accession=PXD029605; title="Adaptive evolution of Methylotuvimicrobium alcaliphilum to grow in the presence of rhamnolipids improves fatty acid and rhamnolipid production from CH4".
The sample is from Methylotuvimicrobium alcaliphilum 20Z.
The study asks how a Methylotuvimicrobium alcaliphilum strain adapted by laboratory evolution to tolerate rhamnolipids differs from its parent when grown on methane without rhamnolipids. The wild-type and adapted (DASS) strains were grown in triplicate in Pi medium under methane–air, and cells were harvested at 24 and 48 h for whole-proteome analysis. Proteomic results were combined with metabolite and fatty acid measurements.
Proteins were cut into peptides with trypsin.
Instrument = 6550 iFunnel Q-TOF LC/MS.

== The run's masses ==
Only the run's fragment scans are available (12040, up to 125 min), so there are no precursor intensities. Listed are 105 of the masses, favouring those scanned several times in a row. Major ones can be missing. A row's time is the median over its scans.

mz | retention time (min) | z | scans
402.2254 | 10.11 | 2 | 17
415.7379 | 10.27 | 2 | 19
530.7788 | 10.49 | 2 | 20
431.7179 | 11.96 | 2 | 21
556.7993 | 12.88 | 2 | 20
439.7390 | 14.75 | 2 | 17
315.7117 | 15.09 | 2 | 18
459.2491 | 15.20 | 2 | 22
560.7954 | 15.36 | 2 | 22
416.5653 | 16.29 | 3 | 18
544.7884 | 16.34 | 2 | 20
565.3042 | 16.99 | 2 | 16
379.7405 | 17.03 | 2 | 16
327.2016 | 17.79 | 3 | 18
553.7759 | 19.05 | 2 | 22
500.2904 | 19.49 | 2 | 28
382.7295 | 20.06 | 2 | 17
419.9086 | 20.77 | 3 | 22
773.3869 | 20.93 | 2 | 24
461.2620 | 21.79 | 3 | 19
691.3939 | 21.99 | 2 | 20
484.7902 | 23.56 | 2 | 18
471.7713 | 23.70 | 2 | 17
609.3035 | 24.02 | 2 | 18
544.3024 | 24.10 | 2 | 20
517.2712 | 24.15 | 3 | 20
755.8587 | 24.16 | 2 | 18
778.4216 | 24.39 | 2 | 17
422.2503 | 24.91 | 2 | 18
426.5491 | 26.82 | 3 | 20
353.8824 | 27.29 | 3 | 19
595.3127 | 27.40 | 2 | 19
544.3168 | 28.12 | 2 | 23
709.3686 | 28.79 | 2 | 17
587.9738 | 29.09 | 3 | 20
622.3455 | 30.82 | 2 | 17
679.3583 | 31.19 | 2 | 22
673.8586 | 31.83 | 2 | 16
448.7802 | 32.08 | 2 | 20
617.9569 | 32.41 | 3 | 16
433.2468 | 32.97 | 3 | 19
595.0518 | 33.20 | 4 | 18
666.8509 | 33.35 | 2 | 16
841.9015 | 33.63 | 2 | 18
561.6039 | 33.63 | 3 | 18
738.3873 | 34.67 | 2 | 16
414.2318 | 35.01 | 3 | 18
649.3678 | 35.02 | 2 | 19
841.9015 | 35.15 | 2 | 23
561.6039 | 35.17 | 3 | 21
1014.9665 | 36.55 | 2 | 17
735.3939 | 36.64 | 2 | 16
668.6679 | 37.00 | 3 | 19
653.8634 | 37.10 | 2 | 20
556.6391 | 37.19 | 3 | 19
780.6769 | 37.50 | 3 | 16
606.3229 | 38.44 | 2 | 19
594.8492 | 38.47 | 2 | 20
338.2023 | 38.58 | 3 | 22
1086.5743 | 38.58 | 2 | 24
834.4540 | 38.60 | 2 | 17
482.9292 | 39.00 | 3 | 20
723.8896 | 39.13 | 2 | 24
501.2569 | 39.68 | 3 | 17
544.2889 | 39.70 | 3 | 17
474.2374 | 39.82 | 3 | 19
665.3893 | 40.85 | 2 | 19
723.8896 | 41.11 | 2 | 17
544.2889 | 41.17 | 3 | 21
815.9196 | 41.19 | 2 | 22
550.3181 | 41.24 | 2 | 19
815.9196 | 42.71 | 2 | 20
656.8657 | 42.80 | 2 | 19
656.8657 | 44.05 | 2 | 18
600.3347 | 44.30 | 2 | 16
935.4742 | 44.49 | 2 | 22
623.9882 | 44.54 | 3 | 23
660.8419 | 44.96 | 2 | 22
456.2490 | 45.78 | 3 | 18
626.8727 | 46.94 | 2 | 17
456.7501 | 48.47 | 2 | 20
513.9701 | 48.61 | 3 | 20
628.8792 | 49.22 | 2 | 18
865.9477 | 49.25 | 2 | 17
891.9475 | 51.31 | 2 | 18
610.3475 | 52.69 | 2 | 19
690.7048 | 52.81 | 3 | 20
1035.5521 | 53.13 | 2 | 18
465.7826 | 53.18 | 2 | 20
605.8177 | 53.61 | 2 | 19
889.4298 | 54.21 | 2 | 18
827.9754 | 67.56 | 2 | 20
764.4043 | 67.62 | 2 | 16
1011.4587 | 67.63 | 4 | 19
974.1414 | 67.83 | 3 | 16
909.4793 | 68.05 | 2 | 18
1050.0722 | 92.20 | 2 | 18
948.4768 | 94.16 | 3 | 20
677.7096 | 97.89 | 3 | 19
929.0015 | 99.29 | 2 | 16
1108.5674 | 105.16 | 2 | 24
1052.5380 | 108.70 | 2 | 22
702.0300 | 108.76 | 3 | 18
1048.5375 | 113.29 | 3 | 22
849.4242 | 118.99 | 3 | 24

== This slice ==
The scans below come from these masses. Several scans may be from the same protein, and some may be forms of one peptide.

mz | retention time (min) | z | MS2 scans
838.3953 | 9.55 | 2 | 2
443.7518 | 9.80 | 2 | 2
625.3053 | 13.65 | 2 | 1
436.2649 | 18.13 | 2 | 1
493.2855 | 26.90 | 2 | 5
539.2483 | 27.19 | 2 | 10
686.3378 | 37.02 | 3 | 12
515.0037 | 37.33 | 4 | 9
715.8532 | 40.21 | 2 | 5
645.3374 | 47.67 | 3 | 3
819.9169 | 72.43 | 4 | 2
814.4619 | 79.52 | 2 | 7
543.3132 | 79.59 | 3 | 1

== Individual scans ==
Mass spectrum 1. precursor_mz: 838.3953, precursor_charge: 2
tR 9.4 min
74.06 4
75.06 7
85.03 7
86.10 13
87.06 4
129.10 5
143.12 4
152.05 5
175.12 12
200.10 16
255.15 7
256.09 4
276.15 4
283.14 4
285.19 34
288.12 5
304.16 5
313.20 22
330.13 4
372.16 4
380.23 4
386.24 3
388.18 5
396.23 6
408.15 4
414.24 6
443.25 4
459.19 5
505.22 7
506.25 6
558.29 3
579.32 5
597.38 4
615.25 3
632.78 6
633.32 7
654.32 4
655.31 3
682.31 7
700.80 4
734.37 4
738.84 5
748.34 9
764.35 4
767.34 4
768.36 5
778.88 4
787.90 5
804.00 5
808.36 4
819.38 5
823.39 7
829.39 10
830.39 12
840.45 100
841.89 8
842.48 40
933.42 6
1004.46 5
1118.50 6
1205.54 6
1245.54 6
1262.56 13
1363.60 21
Peptide matches:
#1 AAGITGSNANADSELER: confident
Peak assignments: 74.06 = imm. T; 86.10 = imm. L/I; 87.06 = imm. N; 175.12 = y1; 200.10 = b3; 304.16 = y2; 386.24 = a5; 396.23 = b5-H2O; 414.24 = b5; 558.29 = b7; 633.32 = y5; 654.32 = b8-H2O; 682.31 = y13 2+; 738.84 = y14 2+; 748.34 = y6; 819.38 = y7; 829.39 = precursor-H2O 2+; 933.42 = y8; 1004.46 = y9; 1118.50 = y10; 1205.54 = y11; 1245.54 = y12-NH3; 1262.56 = y12; 1363.60 = y13

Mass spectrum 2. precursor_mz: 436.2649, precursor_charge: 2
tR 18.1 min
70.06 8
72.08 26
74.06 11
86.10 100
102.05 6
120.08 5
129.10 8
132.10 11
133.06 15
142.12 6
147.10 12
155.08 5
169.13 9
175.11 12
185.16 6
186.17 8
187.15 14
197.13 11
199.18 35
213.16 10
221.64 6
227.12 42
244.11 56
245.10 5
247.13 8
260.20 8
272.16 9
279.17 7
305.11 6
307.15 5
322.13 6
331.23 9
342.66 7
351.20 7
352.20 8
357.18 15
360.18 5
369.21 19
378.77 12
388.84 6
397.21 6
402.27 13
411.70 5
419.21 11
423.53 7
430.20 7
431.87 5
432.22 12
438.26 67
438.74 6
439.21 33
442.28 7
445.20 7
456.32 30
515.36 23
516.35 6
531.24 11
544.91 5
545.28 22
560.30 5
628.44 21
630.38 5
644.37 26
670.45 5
Peptide matches:
#1 DQLIAIAK: confident
Peak assignments: 86.10 = imm. L/I; 331.23 = y3; 357.18 = b3; 402.27 = y4; 515.36 = y5; 628.44 = y6

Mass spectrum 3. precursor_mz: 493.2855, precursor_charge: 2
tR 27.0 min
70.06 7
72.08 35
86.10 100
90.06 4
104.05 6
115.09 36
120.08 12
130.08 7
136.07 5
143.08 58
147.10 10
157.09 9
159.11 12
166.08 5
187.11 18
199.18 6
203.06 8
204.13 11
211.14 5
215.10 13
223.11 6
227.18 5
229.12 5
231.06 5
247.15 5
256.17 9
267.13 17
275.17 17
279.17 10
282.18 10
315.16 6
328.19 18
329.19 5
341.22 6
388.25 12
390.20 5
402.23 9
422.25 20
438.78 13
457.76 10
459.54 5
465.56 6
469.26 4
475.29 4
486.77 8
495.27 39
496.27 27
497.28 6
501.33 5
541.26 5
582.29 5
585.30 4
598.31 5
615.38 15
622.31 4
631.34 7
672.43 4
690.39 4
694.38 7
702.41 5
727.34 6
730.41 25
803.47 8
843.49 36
Peptide matches:
#1 AALDNLLAGK: confident
Peak assignments: 86.10 = imm. L/I; 115.09 = a2; 130.08 = y1-NH3; 143.08 = b2; 187.11 = y2-NH3; 199.18 = LL-CO internal; 204.13 = y2; 227.18 = LL internal; 229.12 = LD internal; 256.17 = b3; 275.17 = y3; 341.22 = NLL internal; 388.25 = y4; 422.25 = y8 2+; 457.76 = y9 2+; 501.33 = y5; 598.31 = b6; 615.38 = y6; 694.38 = b7-NH3; 730.41 = y7; 843.49 = y8

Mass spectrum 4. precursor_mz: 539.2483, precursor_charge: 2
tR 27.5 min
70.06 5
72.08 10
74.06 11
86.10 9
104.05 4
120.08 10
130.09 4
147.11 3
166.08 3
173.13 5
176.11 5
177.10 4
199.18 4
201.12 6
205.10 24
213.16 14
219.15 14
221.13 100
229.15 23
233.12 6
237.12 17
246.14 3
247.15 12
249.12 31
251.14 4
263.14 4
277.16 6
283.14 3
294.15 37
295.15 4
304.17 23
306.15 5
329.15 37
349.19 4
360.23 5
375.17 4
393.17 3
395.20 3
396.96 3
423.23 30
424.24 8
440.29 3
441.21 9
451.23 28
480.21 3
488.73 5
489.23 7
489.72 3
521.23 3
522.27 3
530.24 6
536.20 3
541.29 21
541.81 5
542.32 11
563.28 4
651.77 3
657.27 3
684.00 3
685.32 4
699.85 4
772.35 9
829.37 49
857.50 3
Peptide matches:
#1 TFGSFDEFK: confident
Peak assignments: 74.06 = a1; 120.08 = imm. F; 130.09 = y1-NH3; 147.11 = y1; 177.10 = FG-CO internal; 205.10 = FG internal; 221.13 = a2; 249.12 = b2; 277.16 = y2-NH3; 306.15 = b3; 375.17 = b4-H2O; 393.17 = b4; 423.23 = y3; 480.21 = y8-NH3 2+; 488.73 = y8 2+; 530.24 = precursor-H2O 2+; 685.32 = y5; 772.35 = y6; 829.37 = y7

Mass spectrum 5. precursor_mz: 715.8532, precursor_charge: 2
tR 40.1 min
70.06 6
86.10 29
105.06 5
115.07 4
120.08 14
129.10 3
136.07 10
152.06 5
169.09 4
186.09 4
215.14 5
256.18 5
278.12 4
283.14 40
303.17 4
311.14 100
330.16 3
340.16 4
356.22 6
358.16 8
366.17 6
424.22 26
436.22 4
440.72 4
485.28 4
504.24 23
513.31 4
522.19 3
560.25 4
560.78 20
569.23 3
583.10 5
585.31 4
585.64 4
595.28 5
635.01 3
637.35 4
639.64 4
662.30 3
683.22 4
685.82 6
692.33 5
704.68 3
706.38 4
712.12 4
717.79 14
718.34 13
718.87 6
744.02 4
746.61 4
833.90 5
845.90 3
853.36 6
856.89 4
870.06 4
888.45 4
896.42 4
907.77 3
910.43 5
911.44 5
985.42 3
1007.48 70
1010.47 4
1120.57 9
Peptide matches:
#1 FYIPSDLAYGER: probable
Peak assignments: 70.06 = imm. P; 86.10 = imm. L/I; 120.08 = imm. F; 136.07 = imm. Y; 283.14 = a2; 311.14 = b2; 424.22 = b3; 504.24 = y9 2+; 560.78 = y10 2+; 595.28 = y5; 910.43 = y8; 1007.48 = y9; 1120.57 = y10

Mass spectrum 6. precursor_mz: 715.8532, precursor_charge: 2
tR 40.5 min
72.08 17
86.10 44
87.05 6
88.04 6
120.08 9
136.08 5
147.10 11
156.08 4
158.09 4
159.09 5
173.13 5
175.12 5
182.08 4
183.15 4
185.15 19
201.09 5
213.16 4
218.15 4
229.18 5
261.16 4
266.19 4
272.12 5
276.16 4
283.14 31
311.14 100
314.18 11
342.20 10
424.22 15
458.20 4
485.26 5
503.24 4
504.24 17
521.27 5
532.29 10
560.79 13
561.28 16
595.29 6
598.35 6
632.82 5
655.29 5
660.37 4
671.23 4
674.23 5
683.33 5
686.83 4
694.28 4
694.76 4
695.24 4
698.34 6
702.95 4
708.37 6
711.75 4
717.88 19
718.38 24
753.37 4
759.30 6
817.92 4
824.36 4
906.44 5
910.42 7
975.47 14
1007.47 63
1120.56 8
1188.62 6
The same precursor as scan 5 and at about the same time. The peaks in common include scan 5's b2, b3, y5, y8, y9, y9 2+, y10 and y10 2+.
Peptide matches:
#1 FYIPSDLAYGER: probable
Peak assignments: 86.10 = imm. L/I; 88.04 = imm. D; 120.08 = imm. F; 136.08 = imm. Y; 158.09 = y1-NH3; 175.12 = y1; 283.14 = a2; 311.14 = b2; 424.22 = b3; 504.24 = y9 2+; 521.27 = b4; 560.79 = y10 2+; 595.29 = y5; 708.37 = y6; 910.42 = y8; 1007.47 = y9; 1120.56 = y10

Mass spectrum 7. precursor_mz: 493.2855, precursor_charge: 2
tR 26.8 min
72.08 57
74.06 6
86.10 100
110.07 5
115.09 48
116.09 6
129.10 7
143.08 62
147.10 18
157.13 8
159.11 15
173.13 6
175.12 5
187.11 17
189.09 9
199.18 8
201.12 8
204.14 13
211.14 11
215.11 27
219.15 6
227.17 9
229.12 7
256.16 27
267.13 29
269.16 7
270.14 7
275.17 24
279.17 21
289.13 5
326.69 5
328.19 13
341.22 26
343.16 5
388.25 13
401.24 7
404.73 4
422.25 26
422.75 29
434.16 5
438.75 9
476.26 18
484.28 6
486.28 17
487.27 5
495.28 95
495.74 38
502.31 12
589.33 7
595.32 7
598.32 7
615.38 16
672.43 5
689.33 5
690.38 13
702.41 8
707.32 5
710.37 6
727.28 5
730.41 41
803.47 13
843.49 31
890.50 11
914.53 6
Same precursor as scan 3 and at about the same time. Recurring here: that scan's b6, y2, y3, y4, y6, y7, y8 and y8 2+.
Peptide matches:
#1 AALDNLLAGK: confident
Peak assignments: 86.10 = imm. L/I; 115.09 = a2; 143.08 = b2; 187.11 = y2-NH3; 204.14 = y2; 256.16 = b3; 275.17 = y3; 341.22 = NLL internal; 343.16 = LDN internal; 388.25 = y4; 422.25 = y8 2+; 484.28 = precursor-H2O 2+; 598.32 = b6; 615.38 = y6; 730.41 = y7; 843.49 = y8; 914.53 = y9

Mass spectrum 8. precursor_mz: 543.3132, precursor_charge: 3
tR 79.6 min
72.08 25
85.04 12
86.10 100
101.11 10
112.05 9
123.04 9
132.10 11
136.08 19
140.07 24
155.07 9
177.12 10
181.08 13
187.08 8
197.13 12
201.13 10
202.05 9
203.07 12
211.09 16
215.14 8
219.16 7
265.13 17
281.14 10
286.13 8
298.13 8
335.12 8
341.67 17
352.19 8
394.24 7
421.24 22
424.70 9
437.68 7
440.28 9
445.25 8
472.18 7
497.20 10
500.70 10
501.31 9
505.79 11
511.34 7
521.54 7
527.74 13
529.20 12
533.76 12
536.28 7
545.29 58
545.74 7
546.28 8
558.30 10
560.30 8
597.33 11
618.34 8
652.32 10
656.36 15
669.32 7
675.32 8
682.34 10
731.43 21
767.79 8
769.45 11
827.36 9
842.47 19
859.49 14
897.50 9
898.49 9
Peptide matches:
#1 LNVDTIIQLGAELTK: probable
Peak assignments: 72.08 = imm. V; 86.10 = imm. L/I; 101.11 = imm. K; 421.24 = y8-H2O 2+; 618.34 = y6; 656.36 = b6; 731.43 = y7; 769.45 = b7; 859.49 = y8; 897.50 = b8

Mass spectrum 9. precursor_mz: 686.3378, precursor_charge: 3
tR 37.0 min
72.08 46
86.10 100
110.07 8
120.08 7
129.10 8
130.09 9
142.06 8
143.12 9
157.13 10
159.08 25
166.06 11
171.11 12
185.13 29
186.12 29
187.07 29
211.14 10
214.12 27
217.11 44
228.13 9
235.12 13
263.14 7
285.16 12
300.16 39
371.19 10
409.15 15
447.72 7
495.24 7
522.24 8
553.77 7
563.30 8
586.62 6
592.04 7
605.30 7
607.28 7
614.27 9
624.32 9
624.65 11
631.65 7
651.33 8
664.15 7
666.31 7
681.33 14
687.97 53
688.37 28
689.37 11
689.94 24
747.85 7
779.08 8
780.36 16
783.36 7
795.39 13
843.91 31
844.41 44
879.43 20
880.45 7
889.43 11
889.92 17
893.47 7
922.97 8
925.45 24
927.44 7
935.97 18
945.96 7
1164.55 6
Peptide matches:
#1 DALAPHISEETLEFHYGK: confident
Peak assignments: 86.10 = imm. L/I; 110.07 = imm. H; 129.10 = y1-H2O; 130.09 = y1-NH3; 159.08 = a2; 186.12 = y2-H2O; 187.07 = b2; 300.16 = b3; 371.19 = b4; 586.62 = y15 3+; 605.30 = b6; 651.33 = y5; 780.36 = y6; 795.39 = y13 2+; 843.91 = y14 2+; 879.43 = y15 2+; 927.44 = b16 2+; 935.97 = y16 2+; 1164.55 = b11

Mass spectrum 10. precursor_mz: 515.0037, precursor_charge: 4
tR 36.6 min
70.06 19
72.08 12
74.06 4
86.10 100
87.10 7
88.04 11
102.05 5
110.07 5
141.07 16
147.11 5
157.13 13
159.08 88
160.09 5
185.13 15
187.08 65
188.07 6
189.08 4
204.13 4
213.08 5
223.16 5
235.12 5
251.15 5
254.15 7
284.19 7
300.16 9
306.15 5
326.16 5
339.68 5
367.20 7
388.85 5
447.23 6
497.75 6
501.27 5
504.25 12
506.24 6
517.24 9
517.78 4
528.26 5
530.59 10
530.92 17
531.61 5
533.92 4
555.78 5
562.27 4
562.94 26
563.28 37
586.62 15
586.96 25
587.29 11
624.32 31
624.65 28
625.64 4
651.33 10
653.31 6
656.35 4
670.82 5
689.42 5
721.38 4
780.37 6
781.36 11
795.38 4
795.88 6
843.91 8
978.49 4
The same neutral mass as scan 9, at another charge and at about the same time. Recurring here: that scan's b3, y5, y6, y13 2+, y14 2+ and y15 3+.
Peptide matches:
#1 DALAPHISEETLEFHYGK: confident
Peak assignments: 70.06 = imm. P; 74.06 = y1 2+; 86.10 = imm. L/I; 87.10 = imm. L/I 13C; 102.05 = imm. E; 110.07 = imm. H; 147.11 = y1; 157.13 = AL-CO internal; 159.08 = a2; 185.13 = AL internal; 204.13 = y2; 223.16 = HI-CO internal; 235.12 = PH internal; 251.15 = HI internal; 300.16 = b3; 306.15 = APH internal; 326.16 = y5 2+; 367.20 = y3; 447.23 = y7 2+; 497.75 = y8 2+; 504.25 = y4; 530.59 = y13 3+; 530.92 = y13 3+ 13C; 562.27 = y9 2+; 562.94 = y14 3+; 563.28 = y14 3+ 13C; 586.62 = y15 3+; 587.29 = b6-H2O; 624.32 = y16 3+; 651.33 = y5; 780.37 = y6; 795.38 = y13 2+; 843.91 = y14 2+

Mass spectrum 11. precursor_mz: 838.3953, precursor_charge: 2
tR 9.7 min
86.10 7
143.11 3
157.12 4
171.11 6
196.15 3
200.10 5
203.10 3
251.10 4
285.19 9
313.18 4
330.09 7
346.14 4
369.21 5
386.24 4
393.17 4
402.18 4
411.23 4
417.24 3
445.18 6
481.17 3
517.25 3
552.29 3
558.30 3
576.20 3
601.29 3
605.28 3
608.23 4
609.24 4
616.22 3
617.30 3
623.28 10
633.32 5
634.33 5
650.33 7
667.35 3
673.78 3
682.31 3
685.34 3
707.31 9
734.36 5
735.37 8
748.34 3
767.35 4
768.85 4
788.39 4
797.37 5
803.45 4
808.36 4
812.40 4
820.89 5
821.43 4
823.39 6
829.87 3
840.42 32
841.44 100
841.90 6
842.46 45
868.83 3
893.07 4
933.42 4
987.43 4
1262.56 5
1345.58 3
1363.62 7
The same precursor as scan 1 and at about the same time. Shared peaks include that scan's b7, y5, y6, y8, y12, y13 and y13 2+.
Peptide matches:
#1 AAGITGSNANADSELER: probable
Peak assignments: 86.10 = imm. L/I; 285.19 = a4; 313.18 = b4; 417.24 = y3; 558.30 = b7; 633.32 = y5; 682.31 = y13 2+; 748.34 = y6; 767.35 = y15 2+; 829.87 = precursor-NH3 2+; 933.42 = y8; 987.43 = y9-NH3; 1262.56 = y12; 1345.58 = y13-H2O; 1363.62 = y13

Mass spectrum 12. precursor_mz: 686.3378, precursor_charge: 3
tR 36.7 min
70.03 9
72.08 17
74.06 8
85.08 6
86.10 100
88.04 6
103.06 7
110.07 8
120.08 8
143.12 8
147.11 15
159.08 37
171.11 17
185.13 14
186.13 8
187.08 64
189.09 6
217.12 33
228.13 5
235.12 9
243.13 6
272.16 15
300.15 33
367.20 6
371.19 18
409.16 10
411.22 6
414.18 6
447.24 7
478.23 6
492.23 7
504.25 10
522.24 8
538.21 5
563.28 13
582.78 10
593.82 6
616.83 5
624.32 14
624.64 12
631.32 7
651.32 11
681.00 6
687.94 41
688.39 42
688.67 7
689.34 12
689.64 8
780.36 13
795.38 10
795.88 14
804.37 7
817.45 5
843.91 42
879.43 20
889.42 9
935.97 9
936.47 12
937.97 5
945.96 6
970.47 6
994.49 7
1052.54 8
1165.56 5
Same precursor as scan 9 and at about the same time. Recurring here: scan 9's b3, b4, y5, y6, y13 2+, y14 2+, y15 2+ and y16 2+.
Peptide matches:
#1 DALAPHISEETLEFHYGK: confident
Peak assignments: 74.06 = y1 2+; 86.10 = imm. L/I; 88.04 = a1; 110.07 = imm. H; 120.08 = imm. F; 147.11 = y1; 159.08 = a2; 185.13 = AL internal; 235.12 = PH internal; 243.13 = LE internal; 272.16 = a3; 300.15 = b3; 367.20 = y3; 371.19 = b4; 414.18 = EFH internal; 504.25 = y4; 582.78 = b11 2+; 624.32 = y16 3+; 651.32 = y5; 780.36 = y6; 795.38 = y13 2+; 795.88 = y13 2+ 13C; 843.91 = y14 2+; 879.43 = y15 2+; 935.97 = y16 2+; 936.47 = y16 2+ 13C; 994.49 = y8

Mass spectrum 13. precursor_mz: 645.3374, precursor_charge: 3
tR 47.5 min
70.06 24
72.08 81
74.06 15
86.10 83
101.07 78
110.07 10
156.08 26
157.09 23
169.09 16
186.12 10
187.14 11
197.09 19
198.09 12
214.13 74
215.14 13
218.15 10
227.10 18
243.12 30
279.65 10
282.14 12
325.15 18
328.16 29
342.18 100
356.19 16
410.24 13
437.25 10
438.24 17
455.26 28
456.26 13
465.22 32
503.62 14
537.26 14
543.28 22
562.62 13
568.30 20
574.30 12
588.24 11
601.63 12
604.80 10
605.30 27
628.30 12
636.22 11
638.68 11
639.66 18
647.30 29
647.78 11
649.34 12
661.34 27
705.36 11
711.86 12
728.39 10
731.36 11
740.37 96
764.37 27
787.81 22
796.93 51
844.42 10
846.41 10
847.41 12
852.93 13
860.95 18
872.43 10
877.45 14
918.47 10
Peptide matches: none found

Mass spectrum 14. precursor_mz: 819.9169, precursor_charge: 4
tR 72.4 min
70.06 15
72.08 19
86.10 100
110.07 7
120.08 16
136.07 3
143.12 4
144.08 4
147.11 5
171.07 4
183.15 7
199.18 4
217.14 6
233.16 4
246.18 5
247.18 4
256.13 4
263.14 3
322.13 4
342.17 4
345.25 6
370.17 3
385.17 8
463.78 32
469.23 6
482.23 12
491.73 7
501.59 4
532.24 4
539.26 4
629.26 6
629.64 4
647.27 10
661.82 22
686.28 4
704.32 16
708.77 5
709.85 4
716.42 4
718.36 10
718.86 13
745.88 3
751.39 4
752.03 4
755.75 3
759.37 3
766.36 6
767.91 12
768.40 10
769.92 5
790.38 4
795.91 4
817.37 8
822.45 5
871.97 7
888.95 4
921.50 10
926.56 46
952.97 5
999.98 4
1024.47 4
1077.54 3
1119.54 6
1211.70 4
Peptide matches:
#1 HHQTYVTNLNNLVPGTEFDGLPLEEIVVK: probable
Peak assignments: 70.06 = imm. P; 72.08 = imm. V; 86.10 = imm. L/I; 110.07 = imm. H; 120.08 = imm. F; 136.07 = imm. Y; 147.11 = y1; 246.18 = y2; 256.13 = b6 3+; 345.25 = y3; 385.17 = b3-H2O; 463.78 = y8 2+; 469.23 = PLEE internal; 482.23 = b8-H2O 2+; 532.24 = PGTEF internal; 539.26 = b9-NH3 2+; 647.27 = PGTEFD internal; 661.82 = b11 2+; 709.85 = b12-NH3 2+; 716.42 = y6; 718.36 = b12 2+; 718.86 = b12 2+ 13C; 759.37 = b13-NH3 2+; 766.36 = b6; 871.97 = y16 2+; 921.50 = y17 2+; 926.56 = y8; 1119.54 = b20 2+; 1211.70 = y11

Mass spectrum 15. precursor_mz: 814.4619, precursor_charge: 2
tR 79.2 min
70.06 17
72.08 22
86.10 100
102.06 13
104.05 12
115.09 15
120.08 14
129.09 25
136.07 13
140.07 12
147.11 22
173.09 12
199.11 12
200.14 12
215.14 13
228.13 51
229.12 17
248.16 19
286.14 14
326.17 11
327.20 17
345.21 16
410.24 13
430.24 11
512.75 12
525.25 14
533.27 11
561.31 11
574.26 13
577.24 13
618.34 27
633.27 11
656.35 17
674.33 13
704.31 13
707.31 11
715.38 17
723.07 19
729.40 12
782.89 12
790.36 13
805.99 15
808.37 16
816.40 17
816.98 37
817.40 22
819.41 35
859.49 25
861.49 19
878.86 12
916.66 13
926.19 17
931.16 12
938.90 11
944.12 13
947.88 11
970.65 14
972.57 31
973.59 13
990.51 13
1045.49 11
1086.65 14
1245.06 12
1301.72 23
Same neutral mass as scan 8, in a different charge state and at about the same time. Shared peaks include scan 8's b6, y6 and y8.
Peptide matches:
#1 LNVDTIIQLGAELTK: confident
Peak assignments: 72.08 = imm. V; 86.10 = imm. L/I; 102.06 = imm. E; 147.11 = y1; 200.14 = a2; 228.13 = b2; 248.16 = y2; 327.20 = b3; 430.24 = y8 2+; 561.31 = y5; 618.34 = y6; 656.35 = b6; 859.49 = y8; 972.57 = y9; 1301.72 = y12

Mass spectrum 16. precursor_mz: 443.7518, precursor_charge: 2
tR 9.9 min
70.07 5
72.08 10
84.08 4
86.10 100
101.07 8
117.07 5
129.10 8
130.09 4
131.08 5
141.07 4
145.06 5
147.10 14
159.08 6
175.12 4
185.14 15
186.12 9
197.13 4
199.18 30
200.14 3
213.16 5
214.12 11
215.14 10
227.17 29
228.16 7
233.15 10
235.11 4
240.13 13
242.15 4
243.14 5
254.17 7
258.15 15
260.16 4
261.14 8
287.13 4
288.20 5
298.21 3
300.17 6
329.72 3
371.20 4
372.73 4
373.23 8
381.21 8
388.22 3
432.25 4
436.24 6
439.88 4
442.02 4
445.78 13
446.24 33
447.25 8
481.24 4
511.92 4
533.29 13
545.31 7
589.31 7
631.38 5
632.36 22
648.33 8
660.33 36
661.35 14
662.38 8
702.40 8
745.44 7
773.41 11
Peptide matches:
#1 ILDQEIR: confident
Peak assignments: 86.10 = imm. L/I; 101.07 = imm. Q; 175.12 = y1; 199.18 = a2; 227.17 = b2; 288.20 = y2; 545.31 = y4; 660.33 = y5; 773.41 = y6

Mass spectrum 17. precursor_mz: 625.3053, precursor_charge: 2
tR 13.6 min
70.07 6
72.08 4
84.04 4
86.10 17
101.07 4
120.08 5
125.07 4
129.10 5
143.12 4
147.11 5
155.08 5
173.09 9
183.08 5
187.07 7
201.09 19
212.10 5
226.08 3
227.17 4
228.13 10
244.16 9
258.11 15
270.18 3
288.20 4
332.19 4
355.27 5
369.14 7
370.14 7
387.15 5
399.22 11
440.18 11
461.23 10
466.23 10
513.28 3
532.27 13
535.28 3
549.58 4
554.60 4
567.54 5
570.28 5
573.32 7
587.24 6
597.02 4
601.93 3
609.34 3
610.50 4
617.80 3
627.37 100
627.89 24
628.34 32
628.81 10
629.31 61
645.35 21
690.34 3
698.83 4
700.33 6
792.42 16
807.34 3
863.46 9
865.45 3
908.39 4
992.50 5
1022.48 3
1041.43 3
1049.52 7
Peptide matches:
#1 EAGEAFLAENAK: confident
Peak assignments: 84.04 = imm. E-H2O; 86.10 = imm. L/I; 120.08 = imm. F; 129.10 = y1-H2O; 147.11 = y1; 173.09 = a2; 183.08 = b2-H2O; 201.09 = b2; 258.11 = b3; 332.19 = y3; 369.14 = b4-H2O; 387.15 = b4; 440.18 = b5-H2O; 461.23 = y4; 532.27 = y5; 587.24 = b6-H2O; 628.34 = y6-NH3; 645.35 = y6; 700.33 = b7-H2O; 792.42 = y7; 863.46 = y8; 992.50 = y9; 1049.52 = y10

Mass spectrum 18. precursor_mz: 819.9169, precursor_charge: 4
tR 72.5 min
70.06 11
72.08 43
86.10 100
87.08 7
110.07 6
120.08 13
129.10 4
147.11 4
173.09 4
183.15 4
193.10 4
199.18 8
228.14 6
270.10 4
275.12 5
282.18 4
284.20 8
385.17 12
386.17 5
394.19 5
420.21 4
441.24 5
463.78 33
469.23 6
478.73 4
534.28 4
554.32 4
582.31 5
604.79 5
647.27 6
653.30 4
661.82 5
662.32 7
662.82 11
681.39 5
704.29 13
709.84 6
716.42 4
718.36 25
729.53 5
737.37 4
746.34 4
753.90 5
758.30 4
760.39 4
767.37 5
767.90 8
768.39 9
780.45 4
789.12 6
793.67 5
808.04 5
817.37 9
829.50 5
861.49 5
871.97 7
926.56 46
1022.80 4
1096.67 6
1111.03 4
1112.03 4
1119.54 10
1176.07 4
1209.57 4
The same precursor as scan 14 and at about the same time. Shared peaks include scan 14's b11 2+, b12 2+, b20 2+, y1, y6, y8, y8 2+ and y16 2+.
Peptide matches:
#1 HHQTYVTNLNNLVPGTEFDGLPLEEIVVK: probable
Peak assignments: 70.06 = imm. P; 72.08 = imm. V; 86.10 = imm. L/I; 110.07 = imm. H; 120.08 = imm. F; 147.11 = y1; 228.14 = NL internal; 275.12 = b2; 385.17 = b3-H2O; 463.78 = y8 2+; 469.23 = PLEE internal; 604.79 = b10 2+; 647.27 = PGTEFD internal; 653.30 = b11-NH3 2+; 661.82 = b11 2+; 662.32 = b11 2+ 13C; 681.39 = PLEEIV internal; 709.84 = b12-NH3 2+; 716.42 = y6; 718.36 = b12 2+; 767.90 = b13 2+; 768.39 = b13 2+ 13C; 829.50 = y7; 871.97 = y16 2+; 926.56 = y8; 1096.67 = y10; 1111.03 = b20-NH3 2+; 1119.54 = b20 2+; 1176.07 = b21 2+

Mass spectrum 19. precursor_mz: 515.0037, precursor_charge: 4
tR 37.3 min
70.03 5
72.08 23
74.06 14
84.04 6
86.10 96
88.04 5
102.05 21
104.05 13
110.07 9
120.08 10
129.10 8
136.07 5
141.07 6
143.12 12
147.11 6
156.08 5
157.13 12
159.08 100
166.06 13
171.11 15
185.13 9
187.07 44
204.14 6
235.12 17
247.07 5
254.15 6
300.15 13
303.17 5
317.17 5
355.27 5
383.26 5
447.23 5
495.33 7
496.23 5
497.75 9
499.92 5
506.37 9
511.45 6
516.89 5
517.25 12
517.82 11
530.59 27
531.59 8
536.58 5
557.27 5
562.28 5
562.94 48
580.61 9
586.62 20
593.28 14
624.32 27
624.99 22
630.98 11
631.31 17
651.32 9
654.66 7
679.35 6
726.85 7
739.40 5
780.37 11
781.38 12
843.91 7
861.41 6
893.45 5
The same precursor as scan 10. The peaks in common include scan 10's y7 2+, y8 2+, y9 2+, y13 3+, y14 2+, y14 3+, y15 3+ and y16 3+.
Peptide matches:
#1 DALAPHISEETLEFHYGK: confident
Peak assignments: 74.06 = y1 2+; 84.04 = imm. E-H2O; 86.10 = imm. L/I; 88.04 = a1; 102.05 = imm. E; 110.07 = imm. H; 120.08 = imm. F; 129.10 = y1-H2O; 136.07 = imm. Y; 147.11 = y1; 159.08 = a2; 187.07 = b2; 204.14 = y2; 235.12 = PH internal; 300.15 = b3; 447.23 = y7 2+; 497.75 = y8 2+; 530.59 = y13 3+; 562.28 = y9 2+; 562.94 = y14 3+; 586.62 = y15 3+; 624.32 = y16 3+; 651.32 = y5; 726.85 = y12 2+; 780.37 = y6; 843.91 = y14 2+; 893.45 = y7

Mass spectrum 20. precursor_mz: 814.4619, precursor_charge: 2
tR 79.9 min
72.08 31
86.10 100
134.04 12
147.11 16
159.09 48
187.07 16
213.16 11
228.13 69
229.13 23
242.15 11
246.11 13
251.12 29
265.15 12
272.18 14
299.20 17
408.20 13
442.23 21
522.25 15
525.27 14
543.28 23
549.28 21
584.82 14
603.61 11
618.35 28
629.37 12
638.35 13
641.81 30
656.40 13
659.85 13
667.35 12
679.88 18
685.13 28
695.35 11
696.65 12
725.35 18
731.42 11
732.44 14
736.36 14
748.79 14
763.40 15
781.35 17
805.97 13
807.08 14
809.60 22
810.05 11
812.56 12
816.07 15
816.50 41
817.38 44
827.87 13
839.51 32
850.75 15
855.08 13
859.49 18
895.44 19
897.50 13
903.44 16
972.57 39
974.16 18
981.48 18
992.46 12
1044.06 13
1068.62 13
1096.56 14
The same precursor as scan 15. The peaks in common include that scan's b2, y1, y6, y8 and y9.
Peptide matches:
#1 LNVDTIIQLGAELTK: confident
Peak assignments: 72.08 = imm. V; 86.10 = imm. L/I; 147.11 = y1; 228.13 = b2; 242.15 = LGA internal; 299.20 = a3; 442.23 = b4; 525.27 = b5-H2O; 543.28 = b5; 618.35 = y6; 638.35 = b6-H2O; 731.42 = y7; 859.49 = y8; 897.50 = b8; 972.57 = y9; 1068.62 = y10-NH3

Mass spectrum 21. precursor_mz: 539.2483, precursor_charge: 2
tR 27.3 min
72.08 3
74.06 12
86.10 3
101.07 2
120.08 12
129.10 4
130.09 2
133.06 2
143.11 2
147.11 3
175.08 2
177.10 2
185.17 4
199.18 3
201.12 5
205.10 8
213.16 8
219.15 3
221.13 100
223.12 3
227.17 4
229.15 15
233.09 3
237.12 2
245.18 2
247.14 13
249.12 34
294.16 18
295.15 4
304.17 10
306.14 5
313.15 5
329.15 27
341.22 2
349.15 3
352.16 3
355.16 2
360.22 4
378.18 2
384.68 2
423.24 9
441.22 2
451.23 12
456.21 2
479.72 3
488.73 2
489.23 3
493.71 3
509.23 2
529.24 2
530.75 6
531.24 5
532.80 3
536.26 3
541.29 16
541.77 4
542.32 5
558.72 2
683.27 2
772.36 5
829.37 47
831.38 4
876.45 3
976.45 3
Same precursor as scan 4 and at about the same time. Shared peaks include that scan's b2, b3, y6, y7 and y8 2+.
Peptide matches:
#1 TFGSFDEFK: probable
Peak assignments: 74.06 = a1; 120.08 = imm. F; 129.10 = y1-H2O; 130.09 = y1-NH3; 205.10 = FG internal; 221.13 = a2; 249.12 = b2; 306.14 = b3; 479.72 = y8-H2O 2+; 488.73 = y8 2+; 772.36 = y6; 829.37 = y7; 976.45 = y8

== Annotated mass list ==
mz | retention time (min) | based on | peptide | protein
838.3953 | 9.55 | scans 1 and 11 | AAGITGSNANADSELER | Phage shock protein A (IM30), suppresses sigma54-dependent transcription (G4T0N6)
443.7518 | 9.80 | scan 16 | ILDQEIR | Phage shock protein A (IM30), suppresses sigma54-dependent transcription (G4T0N6)
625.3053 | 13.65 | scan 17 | EAGEAFLAENAK | Peptidyl-prolyl cis-trans isomerase (G4T370)
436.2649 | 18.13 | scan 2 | DQLIAIAK | Thiol-disulfide isomerase and thioredoxin (G4T1C6)
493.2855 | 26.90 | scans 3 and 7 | AALDNLLAGK | Thiol-disulfide isomerase and thioredoxin (G4T1C6)
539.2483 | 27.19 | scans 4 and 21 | TFGSFDEFK | sodB
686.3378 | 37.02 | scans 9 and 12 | DALAPHISEETLEFHYGK | sodB
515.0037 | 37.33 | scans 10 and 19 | DALAPHISEETLEFHYGK | sodB
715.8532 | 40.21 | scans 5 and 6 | FYIPSDLAYGER | Peptidyl-prolyl cis-trans isomerase (G4T370)
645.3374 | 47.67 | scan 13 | unlabelled | -
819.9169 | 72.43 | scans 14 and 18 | HHQTYVTNLNNLVPGTEFDGLPLEEIVVK | sodB
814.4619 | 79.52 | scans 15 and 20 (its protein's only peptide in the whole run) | LNVDTIIQLGAELTK | ftsZ (rests on one peptide)
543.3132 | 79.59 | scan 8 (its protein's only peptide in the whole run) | LNVDTIIQLGAELTK | ftsZ (rests on one peptide)

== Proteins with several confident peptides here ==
- Scans 1, 11 and 16: 2 peptides of Phage shock protein A (IM30), suppresses sigma54-dependent transcription (MEALZ_0621, G4T0N6). These scans cover residues 30-36 and 206-222 of its 227 residues.
- Scans 2, 3 and 7: 2 peptides of Thiol-disulfide isomerase and thioredoxin (MEALZ_4019, G4T1C6). These scans cover residues 57-64 and 159-168 of its 186 residues.
- Scans 4, 9, 10, 12, 14, 18, 19 and 21: 3 peptides of Superoxide dismutase (sodB, G4STI9). These scans cover residues 13-59 and 100-108 of its 193 residues.
- Scans 5, 6 and 17: 2 peptides of Peptidyl-prolyl cis-trans isomerase (MEALZ_3147, G4T370). These scans cover residues 35-46 and 126-137 of its 159 residues.